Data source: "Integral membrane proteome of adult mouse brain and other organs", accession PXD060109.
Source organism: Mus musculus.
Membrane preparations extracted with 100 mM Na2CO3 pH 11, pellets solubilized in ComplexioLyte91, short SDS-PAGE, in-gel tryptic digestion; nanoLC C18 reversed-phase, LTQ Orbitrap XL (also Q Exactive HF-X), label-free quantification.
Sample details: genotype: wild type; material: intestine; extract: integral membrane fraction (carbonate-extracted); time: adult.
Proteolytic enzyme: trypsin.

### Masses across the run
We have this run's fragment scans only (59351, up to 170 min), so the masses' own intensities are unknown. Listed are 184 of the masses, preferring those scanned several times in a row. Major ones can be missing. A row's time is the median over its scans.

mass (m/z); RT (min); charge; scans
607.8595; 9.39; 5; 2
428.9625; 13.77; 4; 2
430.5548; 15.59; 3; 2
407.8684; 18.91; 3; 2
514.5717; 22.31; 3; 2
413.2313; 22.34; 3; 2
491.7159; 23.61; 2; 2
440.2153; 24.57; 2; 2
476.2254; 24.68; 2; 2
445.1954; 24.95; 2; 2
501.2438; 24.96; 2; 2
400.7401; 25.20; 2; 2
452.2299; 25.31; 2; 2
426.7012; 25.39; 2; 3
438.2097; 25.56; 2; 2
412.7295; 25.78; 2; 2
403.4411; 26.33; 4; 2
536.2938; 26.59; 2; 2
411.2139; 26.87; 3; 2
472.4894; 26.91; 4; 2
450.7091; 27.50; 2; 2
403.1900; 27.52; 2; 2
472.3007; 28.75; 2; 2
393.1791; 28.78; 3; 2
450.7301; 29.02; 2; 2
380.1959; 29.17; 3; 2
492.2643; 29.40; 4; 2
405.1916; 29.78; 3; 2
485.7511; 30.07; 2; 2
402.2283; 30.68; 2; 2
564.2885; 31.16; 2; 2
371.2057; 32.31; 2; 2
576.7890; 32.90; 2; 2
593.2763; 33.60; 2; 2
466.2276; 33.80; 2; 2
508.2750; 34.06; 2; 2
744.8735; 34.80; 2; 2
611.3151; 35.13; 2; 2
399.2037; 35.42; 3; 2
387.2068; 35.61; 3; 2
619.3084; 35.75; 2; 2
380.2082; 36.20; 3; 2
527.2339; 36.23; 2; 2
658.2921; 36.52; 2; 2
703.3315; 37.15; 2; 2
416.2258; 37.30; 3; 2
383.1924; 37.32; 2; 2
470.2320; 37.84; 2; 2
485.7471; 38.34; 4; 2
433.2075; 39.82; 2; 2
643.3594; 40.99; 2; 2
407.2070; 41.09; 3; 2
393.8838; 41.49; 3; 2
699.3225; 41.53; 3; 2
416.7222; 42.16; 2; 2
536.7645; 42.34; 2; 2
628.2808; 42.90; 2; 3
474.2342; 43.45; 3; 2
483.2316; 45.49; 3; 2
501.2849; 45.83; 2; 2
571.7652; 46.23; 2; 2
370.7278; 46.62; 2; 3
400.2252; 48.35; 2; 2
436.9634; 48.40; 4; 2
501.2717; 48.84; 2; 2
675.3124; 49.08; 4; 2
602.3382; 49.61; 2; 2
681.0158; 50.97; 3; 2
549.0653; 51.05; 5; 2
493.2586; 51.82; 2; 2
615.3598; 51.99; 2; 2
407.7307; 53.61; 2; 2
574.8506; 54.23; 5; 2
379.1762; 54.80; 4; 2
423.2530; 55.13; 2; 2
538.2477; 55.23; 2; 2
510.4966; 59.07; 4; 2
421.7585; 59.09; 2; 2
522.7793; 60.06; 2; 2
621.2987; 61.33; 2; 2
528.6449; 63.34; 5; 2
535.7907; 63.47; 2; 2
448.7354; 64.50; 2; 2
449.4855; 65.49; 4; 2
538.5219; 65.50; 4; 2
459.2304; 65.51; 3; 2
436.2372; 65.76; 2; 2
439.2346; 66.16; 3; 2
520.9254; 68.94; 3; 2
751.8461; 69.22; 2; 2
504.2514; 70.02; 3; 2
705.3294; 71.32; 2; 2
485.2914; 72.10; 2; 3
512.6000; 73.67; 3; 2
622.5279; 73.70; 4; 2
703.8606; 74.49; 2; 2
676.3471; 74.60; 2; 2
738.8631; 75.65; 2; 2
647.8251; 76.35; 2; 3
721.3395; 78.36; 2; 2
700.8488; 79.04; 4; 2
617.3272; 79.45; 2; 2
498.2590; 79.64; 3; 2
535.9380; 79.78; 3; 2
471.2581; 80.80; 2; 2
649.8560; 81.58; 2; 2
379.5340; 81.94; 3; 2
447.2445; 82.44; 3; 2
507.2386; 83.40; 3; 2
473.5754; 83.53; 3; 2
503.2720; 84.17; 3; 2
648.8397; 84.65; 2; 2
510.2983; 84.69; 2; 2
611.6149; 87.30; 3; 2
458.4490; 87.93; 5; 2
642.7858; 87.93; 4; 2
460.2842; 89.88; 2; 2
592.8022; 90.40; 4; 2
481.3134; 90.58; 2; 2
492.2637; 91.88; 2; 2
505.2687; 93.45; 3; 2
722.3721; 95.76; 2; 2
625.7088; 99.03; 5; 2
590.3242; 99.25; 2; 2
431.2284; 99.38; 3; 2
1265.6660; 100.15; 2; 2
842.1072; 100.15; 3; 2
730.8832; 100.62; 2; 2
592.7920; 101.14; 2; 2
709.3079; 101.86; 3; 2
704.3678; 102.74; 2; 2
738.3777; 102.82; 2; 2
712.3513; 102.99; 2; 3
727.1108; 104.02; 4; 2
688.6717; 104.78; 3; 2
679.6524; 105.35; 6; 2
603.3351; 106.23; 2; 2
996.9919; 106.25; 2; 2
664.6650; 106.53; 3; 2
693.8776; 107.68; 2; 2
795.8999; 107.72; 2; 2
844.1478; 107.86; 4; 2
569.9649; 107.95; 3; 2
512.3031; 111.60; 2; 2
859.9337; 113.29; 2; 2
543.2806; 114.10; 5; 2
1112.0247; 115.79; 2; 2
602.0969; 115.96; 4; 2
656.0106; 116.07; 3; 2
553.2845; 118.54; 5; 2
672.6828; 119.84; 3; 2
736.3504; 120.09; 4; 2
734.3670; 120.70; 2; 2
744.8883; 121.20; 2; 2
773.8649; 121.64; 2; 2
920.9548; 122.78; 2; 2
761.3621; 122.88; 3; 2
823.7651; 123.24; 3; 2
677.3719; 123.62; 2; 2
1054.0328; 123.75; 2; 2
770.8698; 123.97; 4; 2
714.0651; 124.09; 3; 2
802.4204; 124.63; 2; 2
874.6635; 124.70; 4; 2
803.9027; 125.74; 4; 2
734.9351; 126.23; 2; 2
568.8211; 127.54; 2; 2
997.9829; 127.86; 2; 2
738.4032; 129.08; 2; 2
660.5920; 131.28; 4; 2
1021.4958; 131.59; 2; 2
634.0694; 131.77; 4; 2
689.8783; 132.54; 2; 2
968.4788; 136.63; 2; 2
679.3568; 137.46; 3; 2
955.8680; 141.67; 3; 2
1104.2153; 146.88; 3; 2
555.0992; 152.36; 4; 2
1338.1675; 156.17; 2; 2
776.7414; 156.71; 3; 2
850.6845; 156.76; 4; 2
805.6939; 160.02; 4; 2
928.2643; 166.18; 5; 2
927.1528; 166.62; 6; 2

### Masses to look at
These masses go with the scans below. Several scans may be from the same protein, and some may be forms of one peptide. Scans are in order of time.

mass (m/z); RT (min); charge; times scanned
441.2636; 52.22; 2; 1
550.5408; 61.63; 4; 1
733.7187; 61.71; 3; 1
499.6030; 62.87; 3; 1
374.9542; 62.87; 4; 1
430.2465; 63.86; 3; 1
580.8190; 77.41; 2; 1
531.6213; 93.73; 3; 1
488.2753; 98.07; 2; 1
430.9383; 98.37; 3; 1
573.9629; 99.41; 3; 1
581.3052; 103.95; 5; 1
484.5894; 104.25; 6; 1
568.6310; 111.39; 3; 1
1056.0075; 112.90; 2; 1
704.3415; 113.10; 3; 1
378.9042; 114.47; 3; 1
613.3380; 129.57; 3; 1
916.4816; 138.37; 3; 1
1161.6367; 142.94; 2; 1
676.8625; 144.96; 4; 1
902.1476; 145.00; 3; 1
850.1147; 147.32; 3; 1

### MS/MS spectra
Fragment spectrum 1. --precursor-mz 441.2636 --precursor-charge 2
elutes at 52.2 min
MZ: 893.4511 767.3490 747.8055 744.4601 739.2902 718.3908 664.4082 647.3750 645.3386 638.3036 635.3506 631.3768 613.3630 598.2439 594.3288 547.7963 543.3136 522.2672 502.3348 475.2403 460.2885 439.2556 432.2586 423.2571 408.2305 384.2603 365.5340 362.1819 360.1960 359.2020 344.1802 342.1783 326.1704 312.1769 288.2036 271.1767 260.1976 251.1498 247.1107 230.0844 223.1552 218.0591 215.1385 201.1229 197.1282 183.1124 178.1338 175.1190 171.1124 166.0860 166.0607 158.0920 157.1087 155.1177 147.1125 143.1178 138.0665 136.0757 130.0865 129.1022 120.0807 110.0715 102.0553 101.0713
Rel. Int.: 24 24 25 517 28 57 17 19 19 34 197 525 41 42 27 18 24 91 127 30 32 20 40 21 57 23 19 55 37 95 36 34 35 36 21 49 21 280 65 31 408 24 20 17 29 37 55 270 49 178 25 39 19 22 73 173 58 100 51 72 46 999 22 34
ID: HLETLIR
Confidence: secure
From: Exocyst complex component 3-like protein 4 (Exoc3l4, Q6DIA2)
Matched peaks: 175.1190 [y1]; 288.2036 [y2]; 502.3348 [y4]; 631.3768 [y5]; 744.4601 [y6]; 251.1498 [b2]; 594.3288 [b5]; 157.1087 [y1-H2O]; 158.0920 [y1-NH3]; 271.1767 [y2-NH3]; 384.2603 [y3-NH3]; 613.3630 [y5-H2O]; 362.1819 [b3-H2O]; 223.1552 [a2]; 432.2586 [precursor-H2O++]; 197.1282 [internal-TL-H2O]; 215.1385 [internal-TL]; 326.1704 [internal-LET-H2O]; 344.1802 [internal-LET]; 102.0553 [imm. E]; 110.0715 [imm. H]

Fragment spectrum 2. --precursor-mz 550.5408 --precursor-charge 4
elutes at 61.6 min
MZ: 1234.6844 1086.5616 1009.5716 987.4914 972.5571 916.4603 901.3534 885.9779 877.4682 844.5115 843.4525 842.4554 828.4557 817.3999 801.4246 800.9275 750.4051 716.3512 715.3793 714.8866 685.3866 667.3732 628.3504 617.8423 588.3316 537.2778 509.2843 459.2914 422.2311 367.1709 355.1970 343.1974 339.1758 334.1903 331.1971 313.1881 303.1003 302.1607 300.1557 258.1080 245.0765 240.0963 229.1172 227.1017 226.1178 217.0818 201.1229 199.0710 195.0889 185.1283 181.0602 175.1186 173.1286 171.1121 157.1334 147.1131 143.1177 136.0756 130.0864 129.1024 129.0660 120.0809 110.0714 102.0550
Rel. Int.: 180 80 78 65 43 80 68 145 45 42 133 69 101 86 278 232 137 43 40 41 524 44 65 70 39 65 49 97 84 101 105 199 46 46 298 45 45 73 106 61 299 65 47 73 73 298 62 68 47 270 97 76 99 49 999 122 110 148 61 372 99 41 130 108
ID: AIDEGLTAGHPQGPAVPEKPSK
Confidence: secure
From: Exocyst complex component 3-like protein 4 (Exoc3l4, Q6DIA2)
Matched peaks: 147.1131 [y1]; 331.1971 [y3]; 459.2914 [y4]; 588.3316 [y5]; 685.3866 [y6]; 343.1974 [y6++]; 1009.5716 [y10]; 1234.6844 [y12]; 617.8423 [y12++]; 714.8866 [y14++]; 750.4051 [y15++]; 800.9275 [y16++]; 885.9779 [y18++]; 185.1283 [b2]; 300.1557 [b3]; 129.1024 [y1-H2O]; 130.0864 [y1-NH3]; 313.1881 [y3-H2O]; 667.3732 [y6-H2O]; 334.1903 [y6-H2O++]; 877.4682 [y18-NH3++]; 157.1334 [a2]; 129.0660 [internal-AG]; 143.1177 [internal-GL-CO]; 171.1121 [internal-GL]; 195.0889 [internal-GH]; 201.1229 [internal-ID-CO]; 217.0818 [internal-DE-CO]; 226.1178 [internal-PQ]; 227.1017 [internal-PE]; 229.1172 [internal-ID]; 245.0765 [internal-DE]; 355.1970 [internal-PEK]; 367.1709 [internal-TAGH]; 102.0550 [imm. E]; 110.0714 [imm. H]; 801.4246 [y16++ iso1]

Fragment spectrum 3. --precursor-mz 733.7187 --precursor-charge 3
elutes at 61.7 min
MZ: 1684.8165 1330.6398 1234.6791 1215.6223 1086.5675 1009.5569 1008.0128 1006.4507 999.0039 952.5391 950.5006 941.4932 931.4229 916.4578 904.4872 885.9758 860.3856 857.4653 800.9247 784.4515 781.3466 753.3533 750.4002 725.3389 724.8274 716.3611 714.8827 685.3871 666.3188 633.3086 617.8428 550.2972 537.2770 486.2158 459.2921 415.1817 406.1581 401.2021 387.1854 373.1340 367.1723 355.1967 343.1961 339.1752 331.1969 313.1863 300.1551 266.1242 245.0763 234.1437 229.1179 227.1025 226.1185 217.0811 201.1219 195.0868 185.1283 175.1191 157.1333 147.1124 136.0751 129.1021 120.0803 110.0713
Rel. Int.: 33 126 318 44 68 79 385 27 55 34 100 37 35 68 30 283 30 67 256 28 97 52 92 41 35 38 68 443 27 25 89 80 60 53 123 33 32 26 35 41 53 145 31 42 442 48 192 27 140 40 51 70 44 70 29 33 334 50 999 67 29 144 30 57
The same neutral mass as scan 2, at another charge and at about the same time. The peaks in common include that scan's y6++, y10, y12, y12++, y14++, y15++, y16++ and y18++.
ID: AIDEGLTAGHPQGPAVPEKPSK
Confidence: secure
From: Exocyst complex component 3-like protein 4 (Exoc3l4, Q6DIA2)
Matched peaks: 147.1124 [y1]; 234.1437 [y2]; 331.1969 [y3]; 459.2921 [y4]; 685.3871 [y6]; 343.1961 [y6++]; 784.4515 [y7]; 952.5391 [y9]; 1009.5569 [y10]; 1234.6791 [y12]; 617.8428 [y12++]; 714.8827 [y14++]; 750.4002 [y15++]; 800.9247 [y16++]; 857.4653 [y17++]; 885.9758 [y18++]; 950.5006 [y19++]; 1008.0128 [y20++]; 185.1283 [b2]; 300.1551 [b3]; 486.2158 [b5]; 129.1021 [y1-H2O]; 313.1863 [y3-H2O]; 941.4932 [y19-H2O++]; 999.0039 [y20-H2O++]; 157.1333 [a2]; 195.0868 [internal-GH]; 201.1219 [internal-ID-CO]; 217.0811 [internal-DE-CO]; 226.1185 [internal-PQ]; 227.1025 [internal-PE]; 229.1179 [internal-ID]; 245.0763 [internal-DE]; 266.1242 [internal-AGH]; 355.1967 [internal-PEK]; 367.1723 [internal-TAGH]; 401.2021 [internal-EGLT]; 415.1817 [internal-IDEG]; 550.2972 [internal-PQGPAV]; 110.0713 [imm. H]

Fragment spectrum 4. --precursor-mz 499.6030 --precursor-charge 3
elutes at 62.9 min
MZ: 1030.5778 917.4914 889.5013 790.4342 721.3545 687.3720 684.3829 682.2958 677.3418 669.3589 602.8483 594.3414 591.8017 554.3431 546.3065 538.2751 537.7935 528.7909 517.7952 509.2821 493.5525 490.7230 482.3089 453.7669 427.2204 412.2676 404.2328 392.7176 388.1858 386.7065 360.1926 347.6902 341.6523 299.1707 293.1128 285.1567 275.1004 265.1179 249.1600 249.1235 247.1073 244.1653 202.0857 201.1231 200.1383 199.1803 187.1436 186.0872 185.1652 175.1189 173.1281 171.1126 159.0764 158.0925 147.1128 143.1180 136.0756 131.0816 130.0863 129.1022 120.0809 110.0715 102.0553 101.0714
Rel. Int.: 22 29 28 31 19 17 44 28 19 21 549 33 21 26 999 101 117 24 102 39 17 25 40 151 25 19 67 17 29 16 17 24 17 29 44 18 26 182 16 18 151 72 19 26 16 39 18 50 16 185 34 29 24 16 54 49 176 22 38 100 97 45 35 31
ID: EYLGQVLRPHER
Confidence: secure
From: Exocyst complex component 3-like protein 4 (Exoc3l4, Q6DIA2)
Matched peaks: 175.1189 [y1]; 538.2751 [y4]; 347.6902 [y5++]; 404.2328 [y6++]; 453.7669 [y7++]; 517.7952 [y8++]; 546.3065 [y9++]; 602.8483 [y10++]; 684.3829 [y11++]; 293.1128 [b2]; 528.7909 [b9++]; 158.0925 [y1-NH3]; 677.3418 [y5-NH3]; 790.4342 [y6-NH3]; 889.5013 [y7-NH3]; 509.2821 [y8-NH3++]; 537.7935 [y9-NH3++]; 594.3414 [y10-NH3++]; 275.1004 [b2-H2O]; 388.1858 [b3-H2O]; 102.0553 [a1]; 265.1179 [a2]; 143.1180 [internal-LG-CO]; 171.1126 [internal-LG]; 186.0872 [internal-GQ]; 285.1567 [internal-GQV]; 299.1707 [internal-LGQ]; 101.0714 [imm. Q]; 110.0715 [imm. H]; 136.0756 [imm. Y]

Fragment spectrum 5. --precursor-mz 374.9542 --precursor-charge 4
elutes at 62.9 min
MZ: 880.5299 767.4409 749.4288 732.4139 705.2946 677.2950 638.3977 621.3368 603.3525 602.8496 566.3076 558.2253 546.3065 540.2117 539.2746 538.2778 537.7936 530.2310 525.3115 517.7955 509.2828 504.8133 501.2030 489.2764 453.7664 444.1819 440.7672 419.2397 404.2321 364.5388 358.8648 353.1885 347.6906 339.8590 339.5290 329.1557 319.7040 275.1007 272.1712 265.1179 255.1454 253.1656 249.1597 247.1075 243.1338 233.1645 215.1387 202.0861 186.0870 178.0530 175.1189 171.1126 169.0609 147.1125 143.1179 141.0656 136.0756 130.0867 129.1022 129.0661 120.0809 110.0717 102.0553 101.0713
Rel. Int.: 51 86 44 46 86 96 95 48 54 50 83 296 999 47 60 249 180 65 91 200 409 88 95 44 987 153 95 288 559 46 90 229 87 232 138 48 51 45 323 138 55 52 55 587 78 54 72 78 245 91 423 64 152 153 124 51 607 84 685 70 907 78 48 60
The same neutral mass as scan 4, at another charge and at about the same time. Shared peaks include scan 4's y1, y4, y5++, y6++, y7++, y8++, y9++ and y10++.
ID: EYLGQVLRPHER
Confidence: secure
From: Exocyst complex component 3-like protein 4 (Exoc3l4, Q6DIA2)
Matched peaks: 175.1189 [y1]; 538.2778 [y4]; 347.6906 [y5++]; 404.2321 [y6++]; 453.7664 [y7++]; 517.7955 [y8++]; 546.3065 [y9++]; 364.5388 [y9+++]; 602.8496 [y10++]; 509.2828 [y8-NH3++]; 537.7936 [y9-NH3++]; 275.1007 [b2-H2O]; 102.0553 [a1]; 265.1179 [a2]; 143.1179 [internal-LG-CO]; 171.1126 [internal-LG]; 186.0870 [internal-GQ]; 101.0713 [imm. Q]; 110.0717 [imm. H]; 136.0756 [imm. Y]; 603.3525 [y10++ iso1]
Another precursor seems to contribute: RGDDGGFFPR, charge 3, m/z 375.18; its peaks: 272.1712 [y2]; 329.1557 [b3]; 419.2397 [y3]; 444.1819 [b4]; 501.2030 [b5]; 558.2253 [b6]; 566.3076 [y4]; 705.2946 [b7]

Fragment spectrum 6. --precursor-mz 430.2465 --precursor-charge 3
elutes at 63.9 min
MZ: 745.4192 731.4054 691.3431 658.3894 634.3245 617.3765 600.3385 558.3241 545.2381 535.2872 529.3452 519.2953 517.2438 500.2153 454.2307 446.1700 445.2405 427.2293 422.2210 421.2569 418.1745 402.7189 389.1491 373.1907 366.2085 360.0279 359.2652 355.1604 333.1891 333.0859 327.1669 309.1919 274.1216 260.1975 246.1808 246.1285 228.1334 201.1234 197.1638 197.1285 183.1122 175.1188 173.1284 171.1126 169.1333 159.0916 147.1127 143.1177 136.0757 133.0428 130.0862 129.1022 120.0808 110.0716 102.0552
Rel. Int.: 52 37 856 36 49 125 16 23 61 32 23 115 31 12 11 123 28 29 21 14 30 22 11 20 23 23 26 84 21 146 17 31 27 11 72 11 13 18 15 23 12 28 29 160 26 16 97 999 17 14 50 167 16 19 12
ID: KSQTLPVTTWK
Confidence: probable
From: Exocyst complex component 3-like protein 4 (Exoc3l4, Q6DIA2)
Matched peaks: 147.1127 [y1]; 333.1891 [y2]; 535.2872 [y4]; 731.4054 [y6]; 366.2085 [y6++]; 445.2405 [b4]; 558.3241 [b5]; 129.1022 [y1-H2O]; 130.0862 [y1-NH3]; 327.1669 [b3-NH3]; 427.2293 [b4-H2O]; 159.0916 [imm. W]
Another precursor seems to contribute: GLGDC(+57.02)LVK, charge 2, m/z 431.23; its peaks: 171.1126 [b2]; 228.1334 [b3]; 246.1808 [y2]; 359.2652 [y3]; 519.2953 [y4]; 634.3245 [y5]; 691.3431 [y6]

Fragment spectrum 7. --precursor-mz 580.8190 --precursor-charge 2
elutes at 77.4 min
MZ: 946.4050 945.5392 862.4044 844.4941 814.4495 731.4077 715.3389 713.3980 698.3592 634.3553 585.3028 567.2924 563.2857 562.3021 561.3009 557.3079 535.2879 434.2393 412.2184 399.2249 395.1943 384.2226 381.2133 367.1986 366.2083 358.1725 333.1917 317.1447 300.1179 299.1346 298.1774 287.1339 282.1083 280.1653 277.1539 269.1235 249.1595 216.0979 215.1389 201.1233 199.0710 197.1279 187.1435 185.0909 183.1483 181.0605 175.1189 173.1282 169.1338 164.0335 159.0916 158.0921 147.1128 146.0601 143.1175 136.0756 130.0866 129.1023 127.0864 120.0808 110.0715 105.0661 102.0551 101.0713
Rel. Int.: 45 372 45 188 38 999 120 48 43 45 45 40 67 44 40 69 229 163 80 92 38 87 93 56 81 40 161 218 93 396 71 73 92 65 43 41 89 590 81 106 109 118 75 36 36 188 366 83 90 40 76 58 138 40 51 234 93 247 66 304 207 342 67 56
Against scan 6, the neutral mass is about 128.09 Da lighter. Shared peaks include that scan's y1, y2, y4, y6 and y6++. Moved by the same mass: scan 6's b4 to 317.1447 (b3 here).
ID: SQTLPVTTWK
Confidence: secure
From: Exocyst complex component 3-like protein 4 (Exoc3l4, Q6DIA2)
Matched peaks: 147.1128 [y1]; 333.1917 [y2]; 434.2393 [y3]; 535.2879 [y4]; 634.3553 [y5]; 731.4077 [y6]; 366.2083 [y6++]; 844.4941 [y7]; 945.5392 [y8]; 216.0979 [b2]; 317.1447 [b3]; 129.1023 [y1-H2O]; 130.0866 [y1-NH3]; 713.3980 [y6-H2O]; 199.0710 [b2-NH3]; 299.1346 [b3-H2O]; 300.1179 [b3-NH3]; 412.2184 [b4-H2O]; 169.1338 [internal-PV-CO]; 173.1282 [internal-VT-CO]; 187.1435 [internal-TL-CO]; 197.1279 [internal-PV]; 201.1233 [internal-VT]; 215.1389 [internal-TL]; 280.1653 [internal-PVT-H2O]; 298.1774 [internal-PVT]; 399.2249 [internal-PVTT]; 585.3028 [internal-PVTTW]; 101.0713 [imm. Q]; 159.0916 [imm. W]

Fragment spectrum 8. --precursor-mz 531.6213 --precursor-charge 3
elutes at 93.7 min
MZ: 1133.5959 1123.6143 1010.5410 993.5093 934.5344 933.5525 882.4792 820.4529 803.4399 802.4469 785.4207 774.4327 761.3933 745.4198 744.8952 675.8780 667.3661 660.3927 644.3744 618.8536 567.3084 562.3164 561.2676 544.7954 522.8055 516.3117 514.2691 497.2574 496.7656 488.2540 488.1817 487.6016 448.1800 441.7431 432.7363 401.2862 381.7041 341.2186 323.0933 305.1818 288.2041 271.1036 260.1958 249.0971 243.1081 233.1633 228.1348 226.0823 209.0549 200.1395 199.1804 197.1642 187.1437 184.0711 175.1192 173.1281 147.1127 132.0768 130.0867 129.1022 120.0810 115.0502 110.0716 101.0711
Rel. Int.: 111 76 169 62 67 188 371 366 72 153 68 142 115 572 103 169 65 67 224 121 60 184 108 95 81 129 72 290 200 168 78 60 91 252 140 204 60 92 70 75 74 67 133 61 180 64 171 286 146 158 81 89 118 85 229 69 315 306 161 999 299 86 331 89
ID: NQNLLQHTQDLLR
Confidence: secure
From: Exocyst complex component 3-like protein 4 (Exoc3l4, Q6DIA2)
Matched peaks: 175.1192 [y1]; 288.2041 [y2]; 401.2862 [y3]; 516.3117 [y4]; 644.3744 [y5]; 745.4198 [y6]; 882.4792 [y7]; 441.7431 [y7++]; 1010.5410 [y8]; 1123.6143 [y9]; 562.3164 [y9++]; 618.8536 [y10++]; 675.8780 [y11++]; 243.1081 [b2]; 432.7363 [y7-H2O++]; 993.5093 [y8-NH3]; 496.7656 [y8-H2O++]; 497.2574 [y8-NH3++]; 667.3661 [y11-NH3++]; 226.0823 [b2-NH3]; 200.1395 [internal-NL-CO]; 228.1348 [internal-NL]; 341.2186 [internal-NLL]; 101.0711 [imm. Q]; 110.0716 [imm. H]

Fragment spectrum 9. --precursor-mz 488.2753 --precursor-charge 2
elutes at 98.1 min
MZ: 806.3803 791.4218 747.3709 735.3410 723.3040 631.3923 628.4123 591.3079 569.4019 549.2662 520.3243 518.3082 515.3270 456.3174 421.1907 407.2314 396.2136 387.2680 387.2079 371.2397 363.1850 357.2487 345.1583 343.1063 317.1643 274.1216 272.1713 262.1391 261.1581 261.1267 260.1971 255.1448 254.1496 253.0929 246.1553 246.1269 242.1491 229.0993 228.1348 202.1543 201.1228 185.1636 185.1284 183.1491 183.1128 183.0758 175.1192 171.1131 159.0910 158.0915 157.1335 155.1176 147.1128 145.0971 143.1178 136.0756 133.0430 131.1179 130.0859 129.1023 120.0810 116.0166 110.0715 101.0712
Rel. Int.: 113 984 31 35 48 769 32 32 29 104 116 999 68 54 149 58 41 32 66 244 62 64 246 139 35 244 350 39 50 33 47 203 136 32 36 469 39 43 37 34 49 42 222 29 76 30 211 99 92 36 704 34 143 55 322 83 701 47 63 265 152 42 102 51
ID: ALC(+57.02)LFVPR
Confidence: secure
From: Exocyst complex component 3-like protein 4 (Exoc3l4, Q6DIA2)
Matched peaks: 175.1192 [y1]; 272.1713 [y2]; 371.2397 [y3]; 518.3082 [y4]; 631.3923 [y5]; 791.4218 [y6]; 396.2136 [y6++]; 185.1284 [b2]; 345.1583 [b3]; 158.0915 [y1-NH3]; 255.1448 [y2-NH3]; 157.1335 [a2]; 317.1643 [a3]; 246.1269 [internal-LC(+57.02)-CO]; 261.1581 [internal-LF]; 274.1216 [internal-LC(+57.02)]; 387.2079 [internal-LC(+57.02)L]; 421.1907 [internal-C(+57.02)LF]; 120.0810 [imm. F]; 133.0430 [imm. C(cam)]
Another precursor seems to contribute: GIAWWTDK, charge 2, m/z 488.75; its peaks: 147.1128 [y1]; 171.1131 [b2]; 242.1491 [b3]; 262.1391 [y2]; 363.1850 [y3]; 549.2662 [y4]; 735.3410 [y5]; 806.3803 [y6]

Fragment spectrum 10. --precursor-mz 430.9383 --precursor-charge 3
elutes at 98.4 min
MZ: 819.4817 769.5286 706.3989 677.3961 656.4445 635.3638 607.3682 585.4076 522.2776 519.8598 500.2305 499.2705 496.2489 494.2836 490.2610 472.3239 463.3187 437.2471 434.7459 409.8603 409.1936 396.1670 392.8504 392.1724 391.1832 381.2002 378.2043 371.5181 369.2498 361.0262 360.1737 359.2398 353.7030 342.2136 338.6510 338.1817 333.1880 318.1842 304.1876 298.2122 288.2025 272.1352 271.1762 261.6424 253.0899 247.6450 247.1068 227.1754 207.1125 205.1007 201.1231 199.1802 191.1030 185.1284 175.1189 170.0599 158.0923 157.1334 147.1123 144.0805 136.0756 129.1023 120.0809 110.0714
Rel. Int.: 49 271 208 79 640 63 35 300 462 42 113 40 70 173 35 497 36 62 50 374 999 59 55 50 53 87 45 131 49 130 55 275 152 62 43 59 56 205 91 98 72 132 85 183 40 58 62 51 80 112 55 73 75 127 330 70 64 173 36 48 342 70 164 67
ID: RDHILAILALR
Confidence: secure
From: Exocyst complex component 3-like protein 4 (Exoc3l4, Q6DIA2)
Matched peaks: 175.1189 [y1]; 288.2025 [y2]; 359.2398 [y3]; 472.3239 [y4]; 585.4076 [y5]; 656.4445 [y6]; 769.5286 [y7]; 272.1352 [b2]; 409.1936 [b3]; 205.1007 [b3++]; 522.2776 [b4]; 261.6424 [b4++]; 635.3638 [b5]; 318.1842 [b5++]; 706.3989 [b6]; 353.7030 [b6++]; 819.4817 [b7]; 158.0923 [y1-NH3]; 271.1762 [y2-NH3]; 342.2136 [y3-NH3]; 391.1832 [b3-H2O]; 381.2002 [a3]; 494.2836 [a4]; 607.3682 [a5]; 157.1334 [internal-LA-CO]; 185.1284 [internal-LA]; 199.1802 [internal-IL-CO]; 227.1754 [internal-IL]; 298.2122 [internal-ILA]; 369.2498 [internal-AILA]; 110.0714 [imm. H]

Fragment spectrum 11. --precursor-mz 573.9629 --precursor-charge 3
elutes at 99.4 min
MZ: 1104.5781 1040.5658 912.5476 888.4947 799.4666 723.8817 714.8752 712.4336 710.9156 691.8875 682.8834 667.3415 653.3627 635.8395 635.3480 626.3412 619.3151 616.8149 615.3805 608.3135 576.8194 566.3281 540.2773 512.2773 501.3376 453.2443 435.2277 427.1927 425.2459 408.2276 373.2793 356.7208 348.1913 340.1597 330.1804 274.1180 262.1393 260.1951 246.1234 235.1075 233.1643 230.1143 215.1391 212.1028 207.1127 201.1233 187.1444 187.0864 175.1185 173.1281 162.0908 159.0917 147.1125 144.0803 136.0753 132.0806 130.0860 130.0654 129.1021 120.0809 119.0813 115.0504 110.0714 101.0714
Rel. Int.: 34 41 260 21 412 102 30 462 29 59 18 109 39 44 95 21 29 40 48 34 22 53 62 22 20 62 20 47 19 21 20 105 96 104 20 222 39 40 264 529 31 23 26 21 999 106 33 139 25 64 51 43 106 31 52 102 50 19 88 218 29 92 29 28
ID: SWLTQDTLRPLM(+15.99)DK
Confidence: secure
From: Exocyst complex component 3-like protein 4 (Exoc3l4, Q6DIA2)
Matched peaks: 147.1125 [y1]; 262.1393 [y2]; 619.3151 [y5]; 888.4947 [y7]; 1104.5781 [y9]; 616.8149 [y10++]; 667.3415 [y11++]; 723.8817 [y12++]; 274.1180 [b2]; 129.1021 [y1-H2O]; 130.0860 [y1-NH3]; 1040.5658 [y9-CH4SO]; 691.8875 [y12-CH4SO++]; 714.8752 [y12-H2O++]; 246.1234 [a2]; 101.0714 [imm. Q]; 159.0917 [imm. W]
Another precursor seems to contribute: SFLSPNQILK, charge 2, m/z 573.83; its peaks: 235.1075 [b2]; 260.1951 [y2]; 348.1913 [b3]; 373.2793 [y3]; 501.3376 [y4]; 615.3805 [y5]; 712.4336 [y6]; 799.4666 [y7]; 912.5476 [y8]

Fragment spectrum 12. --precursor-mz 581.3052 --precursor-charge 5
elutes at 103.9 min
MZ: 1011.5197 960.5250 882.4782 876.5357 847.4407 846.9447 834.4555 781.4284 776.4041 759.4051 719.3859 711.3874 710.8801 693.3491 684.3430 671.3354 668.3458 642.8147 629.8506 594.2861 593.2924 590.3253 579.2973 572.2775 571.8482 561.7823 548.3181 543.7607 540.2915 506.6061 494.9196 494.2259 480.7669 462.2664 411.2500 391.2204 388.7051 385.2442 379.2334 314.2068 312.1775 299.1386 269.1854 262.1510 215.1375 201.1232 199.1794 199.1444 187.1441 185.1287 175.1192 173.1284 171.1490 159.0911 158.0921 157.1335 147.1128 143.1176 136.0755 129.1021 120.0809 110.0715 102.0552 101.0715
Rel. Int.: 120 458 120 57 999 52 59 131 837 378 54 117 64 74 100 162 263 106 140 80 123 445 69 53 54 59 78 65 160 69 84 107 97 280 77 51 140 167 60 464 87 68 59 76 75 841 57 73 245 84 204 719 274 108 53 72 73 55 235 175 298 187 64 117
ID: VVDFAHHLEHVTPPLAQETLQEVHR
Confidence: secure
From: Exocyst complex component 3-like protein 4 (Exoc3l4, Q6DIA2)
Matched peaks: 175.1192 [y1]; 312.1775 [y2]; 411.2500 [y3]; 540.2915 [y4]; 668.3458 [y5]; 781.4284 [y6]; 391.2204 [y6++]; 882.4782 [y7]; 1011.5197 [y8]; 710.8801 [y12++]; 759.4051 [y13++]; 506.6061 [y13+++]; 199.1444 [b2]; 593.2924 [b10++]; 693.3491 [b12++]; 494.9196 [b13+++]; 846.9447 [b15++]; 158.0921 [y1-NH3]; 561.7823 [y9-NH3++]; 684.3430 [b12-H2O++]; 171.1490 [a2]; 379.2334 [internal-PPLA]; 101.0715 [imm. Q]; 102.0552 [imm. E]; 110.0715 [imm. H]; 120.0809 [imm. F]
Another precursor seems to contribute: SLLAWQSLSR, charge 2, m/z 580.82; its peaks: 201.1232 [b2]; 262.1510 [y2]; 314.2068 [b3]; 385.2442 [b4]; 462.2664 [y4]; 590.3253 [y5]; 776.4041 [y6]; 847.4407 [y7]; 960.5250 [y8]

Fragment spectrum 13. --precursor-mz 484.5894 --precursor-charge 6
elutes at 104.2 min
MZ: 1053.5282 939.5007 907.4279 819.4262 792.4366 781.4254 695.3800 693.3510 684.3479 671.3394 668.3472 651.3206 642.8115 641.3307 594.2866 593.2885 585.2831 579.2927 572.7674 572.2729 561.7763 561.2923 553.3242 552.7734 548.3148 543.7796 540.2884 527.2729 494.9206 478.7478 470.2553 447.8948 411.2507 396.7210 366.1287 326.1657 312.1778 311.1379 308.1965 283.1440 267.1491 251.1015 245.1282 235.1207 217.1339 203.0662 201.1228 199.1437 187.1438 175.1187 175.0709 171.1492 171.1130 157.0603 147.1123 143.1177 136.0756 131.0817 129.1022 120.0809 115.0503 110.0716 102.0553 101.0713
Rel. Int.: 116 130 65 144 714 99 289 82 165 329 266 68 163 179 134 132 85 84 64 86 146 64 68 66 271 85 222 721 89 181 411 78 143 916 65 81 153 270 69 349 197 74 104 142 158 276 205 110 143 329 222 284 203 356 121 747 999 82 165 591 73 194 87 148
The same neutral mass as scan 12, in a different charge state and at about the same time. Recurring here: that scan's b10++, b12++, b13+++, y1, y2, y4, y5 and y6.
ID: VVDFAHHLEHVTPPLAQETLQEVHR
Confidence: probable
From: Exocyst complex component 3-like protein 4 (Exoc3l4, Q6DIA2)
Matched peaks: 175.1187 [y1]; 312.1778 [y2]; 540.2884 [y4]; 668.3472 [y5]; 781.4254 [y6]; 199.1437 [b2]; 593.2885 [b10++]; 693.3510 [b12++]; 494.9206 [b13+++]; 527.2729 [b14+++]; 561.2923 [y9-H2O++]; 561.7763 [y9-NH3++]; 651.3206 [b6-H2O]; 326.1657 [b6-H2O++]; 684.3479 [b12-H2O++]; 171.1492 [a2]; 308.1965 [internal-PPL]; 101.0713 [imm. Q]; 102.0553 [imm. E]; 110.0716 [imm. H]; 120.0809 [imm. F]
Another precursor seems to contribute: SDYFFPFSTGKR, charge 3, m/z 484.57; its peaks: 203.0662 [b2]; 366.1287 [b3]; 548.3148 [y5]; 695.3800 [y6]; 792.4366 [y7]; 939.5007 [y8]

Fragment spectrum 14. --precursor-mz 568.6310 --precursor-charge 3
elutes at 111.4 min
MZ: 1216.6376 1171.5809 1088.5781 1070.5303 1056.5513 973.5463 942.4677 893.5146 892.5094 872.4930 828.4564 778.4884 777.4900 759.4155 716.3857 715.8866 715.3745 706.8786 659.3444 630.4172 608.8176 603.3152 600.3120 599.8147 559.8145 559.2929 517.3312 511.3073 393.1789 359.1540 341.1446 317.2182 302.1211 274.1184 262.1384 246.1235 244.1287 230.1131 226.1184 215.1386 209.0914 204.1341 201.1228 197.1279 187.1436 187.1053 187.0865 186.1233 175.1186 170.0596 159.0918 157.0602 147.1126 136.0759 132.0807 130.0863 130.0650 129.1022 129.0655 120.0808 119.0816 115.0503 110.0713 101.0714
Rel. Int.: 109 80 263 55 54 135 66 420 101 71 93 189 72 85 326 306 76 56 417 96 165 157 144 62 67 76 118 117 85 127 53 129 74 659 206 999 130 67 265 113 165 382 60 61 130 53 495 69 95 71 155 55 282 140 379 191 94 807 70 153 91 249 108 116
Relative to scan 11, this peptide measures about 16.00 Da lighter. Recurring here: that scan's b2, y1 and y2. Shifted by that mass, divided by the ion's charge: that scan's y5 to 603.3152, y7 to 872.4930, y9 to 1088.5781, y10++ to 608.8176, y11++ to 659.3444.
ID: SWLTQDTLRPLMDK
Confidence: secure
From: Exocyst complex component 3-like protein 4 (Exoc3l4, Q6DIA2)
Matched peaks: 147.1126 [y1]; 262.1384 [y2]; 393.1789 [y3]; 603.3152 [y5]; 759.4155 [y6]; 872.4930 [y7]; 973.5463 [y8]; 1088.5781 [y9]; 1216.6376 [y10]; 608.8176 [y10++]; 659.3444 [y11++]; 715.8866 [y12++]; 274.1184 [b2]; 599.8147 [b10++]; 129.1022 [y1-H2O]; 130.0863 [y1-NH3]; 244.1287 [y2-H2O]; 600.3120 [y10-NH3++]; 706.8786 [y12-H2O++]; 246.1235 [a2]; 187.1436 [internal-LT-CO]; 197.1279 [internal-LT-H2O]; 215.1386 [internal-LT]; 230.1131 [internal-TQ]; 101.0714 [imm. Q]; 159.0918 [imm. W]; 716.3857 [y12++ iso1]
Another precursor seems to contribute: DKDFLSLIGK, charge 2, m/z 568.32; its peaks: 204.1341 [y2]; 317.2182 [y3]; 359.1540 [b3]; 517.3312 [y5]; 630.4172 [y6]; 777.4900 [y7]; 892.5094 [y8]

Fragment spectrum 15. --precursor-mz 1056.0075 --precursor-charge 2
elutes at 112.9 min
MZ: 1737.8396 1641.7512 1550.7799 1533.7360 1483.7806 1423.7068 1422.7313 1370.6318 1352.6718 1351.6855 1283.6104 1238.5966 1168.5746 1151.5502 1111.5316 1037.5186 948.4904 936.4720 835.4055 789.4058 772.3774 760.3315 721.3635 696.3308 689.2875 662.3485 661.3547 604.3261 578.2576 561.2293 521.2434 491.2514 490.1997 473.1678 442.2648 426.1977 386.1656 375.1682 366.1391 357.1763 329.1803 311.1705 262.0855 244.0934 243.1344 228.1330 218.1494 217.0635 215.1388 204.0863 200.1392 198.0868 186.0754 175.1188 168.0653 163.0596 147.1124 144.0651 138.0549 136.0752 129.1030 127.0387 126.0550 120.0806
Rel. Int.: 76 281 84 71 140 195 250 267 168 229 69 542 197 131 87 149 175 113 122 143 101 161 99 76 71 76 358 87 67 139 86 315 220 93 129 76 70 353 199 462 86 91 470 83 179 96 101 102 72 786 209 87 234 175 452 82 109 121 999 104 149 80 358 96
ID: M(+15.99)NLDAQAISNTFQGLGSEAK
Confidence: secure
From: Exocyst complex component 3-like protein 4 (Exoc3l4, Q6DIA2)
Matched peaks: 147.1124 [y1]; 218.1494 [y2]; 491.2514 [y5]; 604.3261 [y6]; 661.3547 [y7]; 789.4058 [y8]; 936.4720 [y9]; 1037.5186 [y10]; 1151.5502 [y11]; 1238.5966 [y12]; 1351.6855 [y13]; 1422.7313 [y14]; 1550.7799 [y15]; 262.0855 [b2]; 375.1682 [b3]; 490.1997 [b4]; 561.2293 [b5]; 689.2875 [b6]; 760.3315 [b7]; 129.1030 [y1-H2O]; 200.1392 [y2-H2O]; 329.1803 [y3-H2O]; 772.3774 [y8-NH3]; 1533.7360 [y15-NH3]; 198.0868 [b2-CH4SO]; 311.1705 [b3-CH4SO]; 426.1977 [b4-CH4SO]; 473.1678 [b4-NH3]; 696.3308 [b7-CH4SO]; 1111.5316 [b11-CH4SO]; 228.1330 [internal-GLG]; 386.1656 [internal-DAQA]; 120.0806 [imm. F]

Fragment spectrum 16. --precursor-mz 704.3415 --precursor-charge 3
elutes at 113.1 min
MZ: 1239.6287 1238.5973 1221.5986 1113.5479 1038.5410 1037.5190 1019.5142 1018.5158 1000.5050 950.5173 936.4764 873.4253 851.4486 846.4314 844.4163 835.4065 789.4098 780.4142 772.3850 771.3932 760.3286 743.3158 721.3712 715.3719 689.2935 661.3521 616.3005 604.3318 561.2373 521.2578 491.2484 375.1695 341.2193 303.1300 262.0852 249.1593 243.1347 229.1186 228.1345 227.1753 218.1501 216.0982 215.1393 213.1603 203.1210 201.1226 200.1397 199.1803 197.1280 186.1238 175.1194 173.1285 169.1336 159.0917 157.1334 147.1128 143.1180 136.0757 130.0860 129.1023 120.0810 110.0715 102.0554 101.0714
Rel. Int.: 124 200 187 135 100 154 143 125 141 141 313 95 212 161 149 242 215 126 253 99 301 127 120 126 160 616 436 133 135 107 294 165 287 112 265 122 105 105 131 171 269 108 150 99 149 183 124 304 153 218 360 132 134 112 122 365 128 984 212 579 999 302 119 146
The same neutral mass as scan 15, at another charge and at about the same time. Recurring here: scan 15's y2, y5, y6, y7, y8, y9, y10 and y12.
ID: M(+15.99)NLDAQAISNTFQGLGSEAK
Confidence: secure
From: Exocyst complex component 3-like protein 4 (Exoc3l4, Q6DIA2)
Matched peaks: 147.1128 [y1]; 218.1501 [y2]; 491.2484 [y5]; 604.3318 [y6]; 661.3521 [y7]; 789.4098 [y8]; 936.4764 [y9]; 1037.5190 [y10]; 1238.5973 [y12]; 262.0852 [b2]; 375.1695 [b3]; 561.2373 [b5]; 689.2935 [b6]; 760.3286 [b7]; 129.1023 [y1-H2O]; 130.0860 [y1-NH3]; 200.1397 [y2-H2O]; 201.1226 [y2-NH3]; 771.3932 [y8-H2O]; 772.3850 [y8-NH3]; 1019.5142 [y10-H2O]; 216.0982 [internal-NT]; 228.1345 [internal-NL]; 229.1186 [internal-LD]; 303.1300 [internal-SNT]; 101.0714 [imm. Q]; 102.0554 [imm. E]; 120.0810 [imm. F]

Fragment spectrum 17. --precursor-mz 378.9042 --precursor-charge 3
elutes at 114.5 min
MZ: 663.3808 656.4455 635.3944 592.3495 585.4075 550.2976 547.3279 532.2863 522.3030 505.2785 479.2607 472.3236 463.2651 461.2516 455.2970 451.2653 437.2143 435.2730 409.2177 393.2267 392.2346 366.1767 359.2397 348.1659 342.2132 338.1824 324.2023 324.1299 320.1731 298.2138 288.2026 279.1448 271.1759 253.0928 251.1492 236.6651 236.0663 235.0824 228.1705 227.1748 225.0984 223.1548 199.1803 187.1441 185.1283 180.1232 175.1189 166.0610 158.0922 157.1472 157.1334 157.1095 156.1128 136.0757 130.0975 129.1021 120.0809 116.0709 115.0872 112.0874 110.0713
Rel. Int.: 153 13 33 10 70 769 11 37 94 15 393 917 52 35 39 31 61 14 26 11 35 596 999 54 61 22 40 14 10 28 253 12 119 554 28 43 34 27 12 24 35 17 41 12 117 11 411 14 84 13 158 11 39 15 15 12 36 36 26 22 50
Relative to scan 10, this peptide measures about 156.10 Da lighter. Recurring here: scan 10's y1, y2, y3, y4, y5 and y6. Moved by the same mass: that scan's b3 to 253.0928 (b2 here), b4 to 366.1767 (b3 here), b5 to 479.2607 (b4 here), b6 to 550.2976 (b5 here), b7 to 663.3808 (b6 here).
ID: DHILAILALR
Confidence: secure
From: Exocyst complex component 3-like protein 4 (Exoc3l4, Q6DIA2)
Matched peaks: 175.1189 [y1]; 288.2026 [y2]; 359.2397 [y3]; 180.1232 [y3++]; 472.3236 [y4]; 236.6651 [y4++]; 585.4075 [y5]; 656.4455 [y6]; 253.0928 [b2]; 366.1767 [b3]; 479.2607 [b4]; 550.2976 [b5]; 663.3808 [b6]; 157.1095 [y1-H2O]; 158.0922 [y1-NH3]; 271.1759 [y2-NH3]; 342.2132 [y3-NH3]; 455.2970 [y4-NH3]; 235.0824 [b2-H2O]; 348.1659 [b3-H2O]; 461.2516 [b4-H2O]; 532.2863 [b5-H2O]; 225.0984 [a2]; 338.1824 [a3]; 451.2653 [a4]; 522.3030 [a5]; 157.1334 [internal-LA-CO]; 185.1283 [internal-LA]; 199.1803 [internal-IL-CO]; 223.1548 [internal-HI-CO]; 227.1748 [internal-IL]; 251.1492 [internal-HI]; 298.2138 [internal-ILA]; 435.2730 [internal-HILA]; 110.0713 [imm. H]; 112.0874 [imm. R-NH3]

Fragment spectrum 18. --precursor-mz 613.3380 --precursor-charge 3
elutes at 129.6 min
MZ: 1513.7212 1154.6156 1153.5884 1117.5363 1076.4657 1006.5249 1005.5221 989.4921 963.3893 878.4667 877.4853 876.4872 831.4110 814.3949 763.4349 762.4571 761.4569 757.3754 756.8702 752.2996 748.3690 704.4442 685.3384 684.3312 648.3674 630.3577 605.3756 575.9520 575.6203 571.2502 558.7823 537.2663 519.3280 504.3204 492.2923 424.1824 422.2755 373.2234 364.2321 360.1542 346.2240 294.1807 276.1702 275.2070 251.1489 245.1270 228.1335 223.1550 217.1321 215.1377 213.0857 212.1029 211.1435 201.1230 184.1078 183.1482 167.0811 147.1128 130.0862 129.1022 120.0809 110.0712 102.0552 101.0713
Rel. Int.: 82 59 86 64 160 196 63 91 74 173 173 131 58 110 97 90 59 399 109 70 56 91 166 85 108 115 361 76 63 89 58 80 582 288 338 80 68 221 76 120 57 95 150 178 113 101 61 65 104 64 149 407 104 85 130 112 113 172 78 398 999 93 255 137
ID: HLLQIVQQDMQPLFK
Confidence: secure
From: Exocyst complex component 3-like protein 4 (Exoc3l4, Q6DIA2)
Matched peaks: 147.1128 [y1]; 294.1807 [y2]; 504.3204 [y4]; 251.1489 [b2]; 364.2321 [b3]; 492.2923 [b4]; 605.3756 [b5]; 704.4442 [b6]; 129.1022 [y1-H2O]; 130.0862 [y1-NH3]; 276.1702 [y2-H2O]; 1117.5363 [y9-NH3]; 558.7823 [y9-H2O++]; 346.2240 [b3-H2O]; 223.1550 [a2]; 101.0713 [imm. Q]; 110.0712 [imm. H]; 120.0809 [imm. F]

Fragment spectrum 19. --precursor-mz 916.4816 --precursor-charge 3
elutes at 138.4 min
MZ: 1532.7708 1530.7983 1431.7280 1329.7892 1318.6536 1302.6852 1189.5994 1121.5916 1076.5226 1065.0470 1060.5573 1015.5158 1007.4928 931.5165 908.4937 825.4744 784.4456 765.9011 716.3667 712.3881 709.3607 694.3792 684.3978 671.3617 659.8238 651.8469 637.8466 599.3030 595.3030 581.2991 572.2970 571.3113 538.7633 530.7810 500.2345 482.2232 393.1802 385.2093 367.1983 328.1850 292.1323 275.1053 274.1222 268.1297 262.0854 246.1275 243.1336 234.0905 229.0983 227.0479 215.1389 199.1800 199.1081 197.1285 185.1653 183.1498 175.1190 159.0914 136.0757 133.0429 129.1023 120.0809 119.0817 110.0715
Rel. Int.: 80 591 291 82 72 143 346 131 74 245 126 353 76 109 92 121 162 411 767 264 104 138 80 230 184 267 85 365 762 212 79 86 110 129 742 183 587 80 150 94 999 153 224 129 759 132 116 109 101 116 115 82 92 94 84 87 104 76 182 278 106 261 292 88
ID: LPSHHVLFEEIEVPTSVDVLITC(+57.02)I
Confidence: secure
From: Exocyst complex component 3-like protein 4 (Exoc3l4, Q6DIA2)
Matched peaks: 292.1323 [y2]; 393.1802 [y3]; 572.2970 [b5]; 671.3617 [b6]; 784.4456 [b7]; 931.5165 [b8]; 1060.5573 [b9]; 530.7810 [b9++]; 1189.5994 [b10]; 595.3030 [b10++]; 1302.6852 [b11]; 651.8469 [b11++]; 1431.7280 [b12]; 716.3667 [b12++]; 1530.7983 [b13]; 765.9011 [b13++]; 1015.5158 [b18++]; 1065.0470 [b19++]; 1121.5916 [b20++]; 274.1222 [y2-H2O]; 183.1498 [a2]; 197.1285 [internal-VP]; 199.1081 [internal-PT]; 215.1389 [internal-IT]; 234.0905 [internal-TC(+57.02)-CO]; 243.1336 [internal-EI]; 262.0854 [internal-TC(+57.02)]; 328.1850 [internal-DVL]; 385.2093 [internal-VPTS]; 500.2345 [internal-PTSVD]; 599.3030 [internal-PTSVDV]; 110.0715 [imm. H]; 120.0809 [imm. F]; 133.0429 [imm. C(cam)]

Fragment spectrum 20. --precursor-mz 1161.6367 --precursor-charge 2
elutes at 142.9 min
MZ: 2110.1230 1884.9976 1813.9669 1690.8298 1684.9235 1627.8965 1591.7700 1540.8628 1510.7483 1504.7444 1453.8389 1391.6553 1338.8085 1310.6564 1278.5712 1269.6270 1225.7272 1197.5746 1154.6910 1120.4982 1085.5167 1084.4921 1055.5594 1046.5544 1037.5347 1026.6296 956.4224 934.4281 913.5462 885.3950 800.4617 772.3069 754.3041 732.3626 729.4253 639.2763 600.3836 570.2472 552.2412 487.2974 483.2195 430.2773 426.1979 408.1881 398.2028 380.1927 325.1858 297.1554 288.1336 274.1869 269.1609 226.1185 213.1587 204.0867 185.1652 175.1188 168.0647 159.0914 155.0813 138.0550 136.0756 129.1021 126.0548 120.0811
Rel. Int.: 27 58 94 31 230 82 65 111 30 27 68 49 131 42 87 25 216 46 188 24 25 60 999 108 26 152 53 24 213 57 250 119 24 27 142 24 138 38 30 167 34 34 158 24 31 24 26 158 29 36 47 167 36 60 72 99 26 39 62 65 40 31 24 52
ID: VIPGAAEGSSDLAQLLAELGGVVR
Confidence: secure
From: Exocyst complex component 3-like protein 4 (Exoc3l4, Q6DIA2)
Matched peaks: 175.1188 [y1]; 274.1869 [y2]; 430.2773 [y4]; 487.2974 [y5]; 600.3836 [y6]; 729.4253 [y7]; 800.4617 [y8]; 913.5462 [y9]; 1026.6296 [y10]; 1154.6910 [y11]; 1225.7272 [y12]; 1338.8085 [y13]; 1453.8389 [y14]; 1540.8628 [y15]; 1627.8965 [y16]; 1684.9235 [y17]; 1813.9669 [y18]; 1884.9976 [y19]; 2110.1230 [y22]; 1055.5594 [y22++]; 213.1587 [b2]; 1046.5544 [y22-H2O++]; 185.1652 [a2]; 155.0813 [internal-PG]; 226.1185 [internal-PGA]; 297.1554 [internal-PGAA]; 426.1979 [internal-PGAAE]; 483.2195 [internal-PGAAEG]

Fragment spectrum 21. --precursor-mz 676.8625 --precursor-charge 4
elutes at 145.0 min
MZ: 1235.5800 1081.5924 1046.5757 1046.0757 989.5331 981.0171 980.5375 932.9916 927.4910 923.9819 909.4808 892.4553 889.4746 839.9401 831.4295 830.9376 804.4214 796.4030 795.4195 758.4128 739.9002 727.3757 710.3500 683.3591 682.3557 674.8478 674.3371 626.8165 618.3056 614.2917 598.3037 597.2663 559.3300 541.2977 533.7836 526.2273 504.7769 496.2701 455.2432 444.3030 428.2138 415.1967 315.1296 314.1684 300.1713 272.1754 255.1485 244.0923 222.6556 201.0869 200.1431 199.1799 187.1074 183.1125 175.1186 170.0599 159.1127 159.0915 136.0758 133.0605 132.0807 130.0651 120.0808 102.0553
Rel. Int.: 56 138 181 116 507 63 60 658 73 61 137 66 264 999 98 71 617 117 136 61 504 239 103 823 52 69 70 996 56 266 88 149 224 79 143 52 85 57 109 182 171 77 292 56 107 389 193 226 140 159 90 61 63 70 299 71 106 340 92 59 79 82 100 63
ID: WLDQAILSVAEILGETYKDDIRR
Confidence: secure
From: Exocyst complex component 3-like protein 4 (Exoc3l4, Q6DIA2)
Matched peaks: 175.1186 [y1]; 444.3030 [y3]; 222.6556 [y3++]; 559.3300 [y4]; 533.7836 [y8++]; 598.3037 [y9++]; 626.8165 [y10++]; 683.3591 [y11++]; 739.9002 [y12++]; 804.4214 [y13++]; 839.9401 [y14++]; 889.4746 [y15++]; 932.9916 [y16++]; 989.5331 [y17++]; 1046.0757 [y18++]; 1081.5924 [y19++]; 300.1713 [b2]; 415.1967 [b3]; 614.2917 [b5]; 727.3757 [b6]; 927.4910 [b8]; 618.3056 [y10-NH3++]; 674.8478 [y11-NH3++]; 795.4195 [y13-H2O++]; 830.9376 [y14-H2O++]; 831.4295 [y14-NH3++]; 923.9819 [y16-H2O++]; 981.0171 [y17-NH3++]; 526.2273 [b4-NH3]; 597.2663 [b5-NH3]; 710.3500 [b6-NH3]; 909.4808 [b8-H2O]; 272.1754 [a2]; 159.1127 [internal-SV-CO]; 187.1074 [internal-SV]; 201.0869 [internal-AE]; 244.0923 [internal-DQ]; 314.1684 [internal-AEI]; 315.1296 [internal-DQA]; 428.2138 [internal-LDQA]; 102.0553 [imm. E]; 136.0758 [imm. Y]; 159.0915 [imm. W]; 1046.5757 [y18++ iso1]

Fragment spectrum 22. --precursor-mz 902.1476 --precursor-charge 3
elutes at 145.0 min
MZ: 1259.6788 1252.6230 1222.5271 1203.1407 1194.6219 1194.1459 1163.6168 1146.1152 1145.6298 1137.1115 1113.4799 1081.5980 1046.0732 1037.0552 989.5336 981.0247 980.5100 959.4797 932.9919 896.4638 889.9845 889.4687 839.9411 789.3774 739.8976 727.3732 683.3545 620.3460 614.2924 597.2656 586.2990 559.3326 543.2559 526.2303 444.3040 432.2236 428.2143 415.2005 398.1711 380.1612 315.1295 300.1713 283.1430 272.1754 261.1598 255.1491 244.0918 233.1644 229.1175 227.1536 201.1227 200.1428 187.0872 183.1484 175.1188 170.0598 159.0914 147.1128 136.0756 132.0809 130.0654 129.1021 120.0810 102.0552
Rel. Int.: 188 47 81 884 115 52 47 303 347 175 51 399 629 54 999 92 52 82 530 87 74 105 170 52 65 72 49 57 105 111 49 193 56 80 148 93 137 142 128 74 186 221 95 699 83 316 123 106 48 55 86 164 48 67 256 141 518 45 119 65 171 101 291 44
Same neutral mass as scan 21, at another charge and at about the same time. Shared peaks include that scan's y11++, y12++, y14++, y15++, y16++, y17++, y18++ and y19++.
ID: WLDQAILSVAEILGETYKDDIRR
Confidence: secure
From: Exocyst complex component 3-like protein 4 (Exoc3l4, Q6DIA2)
Matched peaks: 175.1188 [y1]; 444.3040 [y3]; 559.3326 [y4]; 1252.6230 [y10]; 683.3545 [y11++]; 739.8976 [y12++]; 839.9411 [y14++]; 889.4687 [y15++]; 932.9919 [y16++]; 989.5336 [y17++]; 1046.0732 [y18++]; 1081.5980 [y19++]; 1145.6298 [y20++]; 1203.1407 [y21++]; 1259.6788 [y22++]; 300.1713 [b2]; 415.2005 [b3]; 543.2559 [b4]; 614.2924 [b5]; 727.3732 [b6]; 981.0247 [y17-NH3++]; 1037.0552 [y18-H2O++]; 1137.1115 [y20-NH3++]; 1194.1459 [y21-H2O++]; 1194.6219 [y21-NH3++]; 526.2303 [b4-NH3]; 597.2656 [b5-NH3]; 272.1754 [a2]; 586.2990 [a5]; 896.4638 [precursor-NH3+++]; 201.1227 [internal-LS]; 229.1175 [internal-LD]; 244.0918 [internal-DQ]; 315.1295 [internal-DQA]; 428.2143 [internal-LDQA]; 102.0552 [imm. E]; 136.0756 [imm. Y]; 159.0914 [imm. W]

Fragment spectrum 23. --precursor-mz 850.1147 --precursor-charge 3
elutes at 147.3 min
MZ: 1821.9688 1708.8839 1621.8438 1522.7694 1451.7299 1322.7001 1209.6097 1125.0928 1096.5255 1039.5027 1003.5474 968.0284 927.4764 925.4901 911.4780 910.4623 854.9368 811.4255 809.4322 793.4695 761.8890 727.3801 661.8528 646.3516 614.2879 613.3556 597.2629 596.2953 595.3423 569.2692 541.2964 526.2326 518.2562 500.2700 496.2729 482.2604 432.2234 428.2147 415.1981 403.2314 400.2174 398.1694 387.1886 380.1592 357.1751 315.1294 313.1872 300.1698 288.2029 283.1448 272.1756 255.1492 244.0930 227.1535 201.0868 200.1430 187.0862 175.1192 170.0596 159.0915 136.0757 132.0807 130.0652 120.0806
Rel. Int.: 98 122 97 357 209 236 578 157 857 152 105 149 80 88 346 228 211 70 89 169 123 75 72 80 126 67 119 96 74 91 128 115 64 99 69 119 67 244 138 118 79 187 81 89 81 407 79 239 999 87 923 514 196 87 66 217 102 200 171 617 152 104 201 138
Relative to scan 21, this peptide measures about 156.10 Da lighter. Shared peaks include that scan's b2, b3, b5, b6, b8 and y1. Moved by the same mass, divided by the ion's charge: that scan's y3 to 288.2029 (y2 here), y4 to 403.2314 (y3 here), y12++ to 661.8528 (y11++ here), y14++ to 761.8890 (y13++ here), y15++ to 811.4255 (y14++ here).
ID: WLDQAILSVAEILGETYKDDIR
Confidence: secure
From: Exocyst complex component 3-like protein 4 (Exoc3l4, Q6DIA2)
Matched peaks: 175.1192 [y1]; 288.2029 [y2]; 403.2314 [y3]; 518.2562 [y4]; 646.3516 [y5]; 910.4623 [y7]; 1039.5027 [y8]; 1096.5255 [y9]; 1209.6097 [y10]; 1322.7001 [y11]; 661.8528 [y11++]; 1451.7299 [y12]; 1522.7694 [y13]; 761.8890 [y13++]; 1621.8438 [y14]; 811.4255 [y14++]; 1708.8839 [y15]; 854.9368 [y15++]; 1821.9688 [y16]; 911.4780 [y16++]; 968.0284 [y17++]; 1003.5474 [y18++]; 1125.0928 [y20++]; 300.1698 [b2]; 415.1981 [b3]; 614.2879 [b5]; 727.3801 [b6]; 927.4764 [b8]; 596.2953 [y10-H2O++]; 526.2326 [b4-NH3]; 597.2629 [b5-NH3]; 272.1756 [a2]; 201.0868 [internal-AE]; 244.0930 [internal-DQ]; 313.1872 [internal-QAI]; 315.1294 [internal-DQA]; 357.1751 [internal-LDQ]; 387.1886 [internal-SVAE]; 428.2147 [internal-LDQA]; 136.0757 [imm. Y]; 159.0915 [imm. W]

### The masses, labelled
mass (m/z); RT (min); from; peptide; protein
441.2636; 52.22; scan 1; HLETLIR; Exoc3l4
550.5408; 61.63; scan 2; AIDEGLTAGHPQGPAVPEKPSK; Exoc3l4
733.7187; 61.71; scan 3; AIDEGLTAGHPQGPAVPEKPSK; Exoc3l4
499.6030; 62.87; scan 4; EYLGQVLRPHER; Exoc3l4
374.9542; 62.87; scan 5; EYLGQVLRPHER; Exoc3l4
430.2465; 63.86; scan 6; KSQTLPVTTWK; Exoc3l4
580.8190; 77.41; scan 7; SQTLPVTTWK; Exoc3l4
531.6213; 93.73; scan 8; NQNLLQHTQDLLR; Exoc3l4
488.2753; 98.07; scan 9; ALC(+57.02)LFVPR; Exoc3l4
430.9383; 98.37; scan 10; RDHILAILALR; Exoc3l4
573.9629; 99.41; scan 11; SWLTQDTLRPLM(+15.99)DK; Exoc3l4
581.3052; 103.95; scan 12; VVDFAHHLEHVTPPLAQETLQEVHR; Exoc3l4
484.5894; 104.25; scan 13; VVDFAHHLEHVTPPLAQETLQEVHR; Exoc3l4
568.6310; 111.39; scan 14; SWLTQDTLRPLMDK; Exoc3l4
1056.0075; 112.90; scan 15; M(+15.99)NLDAQAISNTFQGLGSEAK; Exoc3l4
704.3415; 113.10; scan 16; M(+15.99)NLDAQAISNTFQGLGSEAK; Exoc3l4
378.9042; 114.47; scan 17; DHILAILALR; Exoc3l4
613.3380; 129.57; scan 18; HLLQIVQQDMQPLFK; Exoc3l4
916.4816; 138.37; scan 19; LPSHHVLFEEIEVPTSVDVLITC(+57.02)I; Exoc3l4
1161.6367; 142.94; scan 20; VIPGAAEGSSDLAQLLAELGGVVR; Exoc3l4
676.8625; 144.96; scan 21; WLDQAILSVAEILGETYKDDIRR; Exoc3l4
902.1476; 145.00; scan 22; WLDQAILSVAEILGETYKDDIRR; Exoc3l4
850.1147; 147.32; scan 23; WLDQAILSVAEILGETYKDDIR; Exoc3l4

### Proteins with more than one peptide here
- Scans 1, 2, 3, 4, 5, 6, 7, 8, 9, 10, 11, 12, 13, 14, 15, 16, 17, 18, 19, 20, 21, 22 and 23: 17 peptides of Exocyst complex component 3-like protein 4 (Exoc3l4, Q6DIA2). These scans cover residues 21-31, 90-111, 266-289, 457-464, 519-533, 539-577, 582-593, 606-655, 662-672, 679-691 and 698-721 of its 721 residues.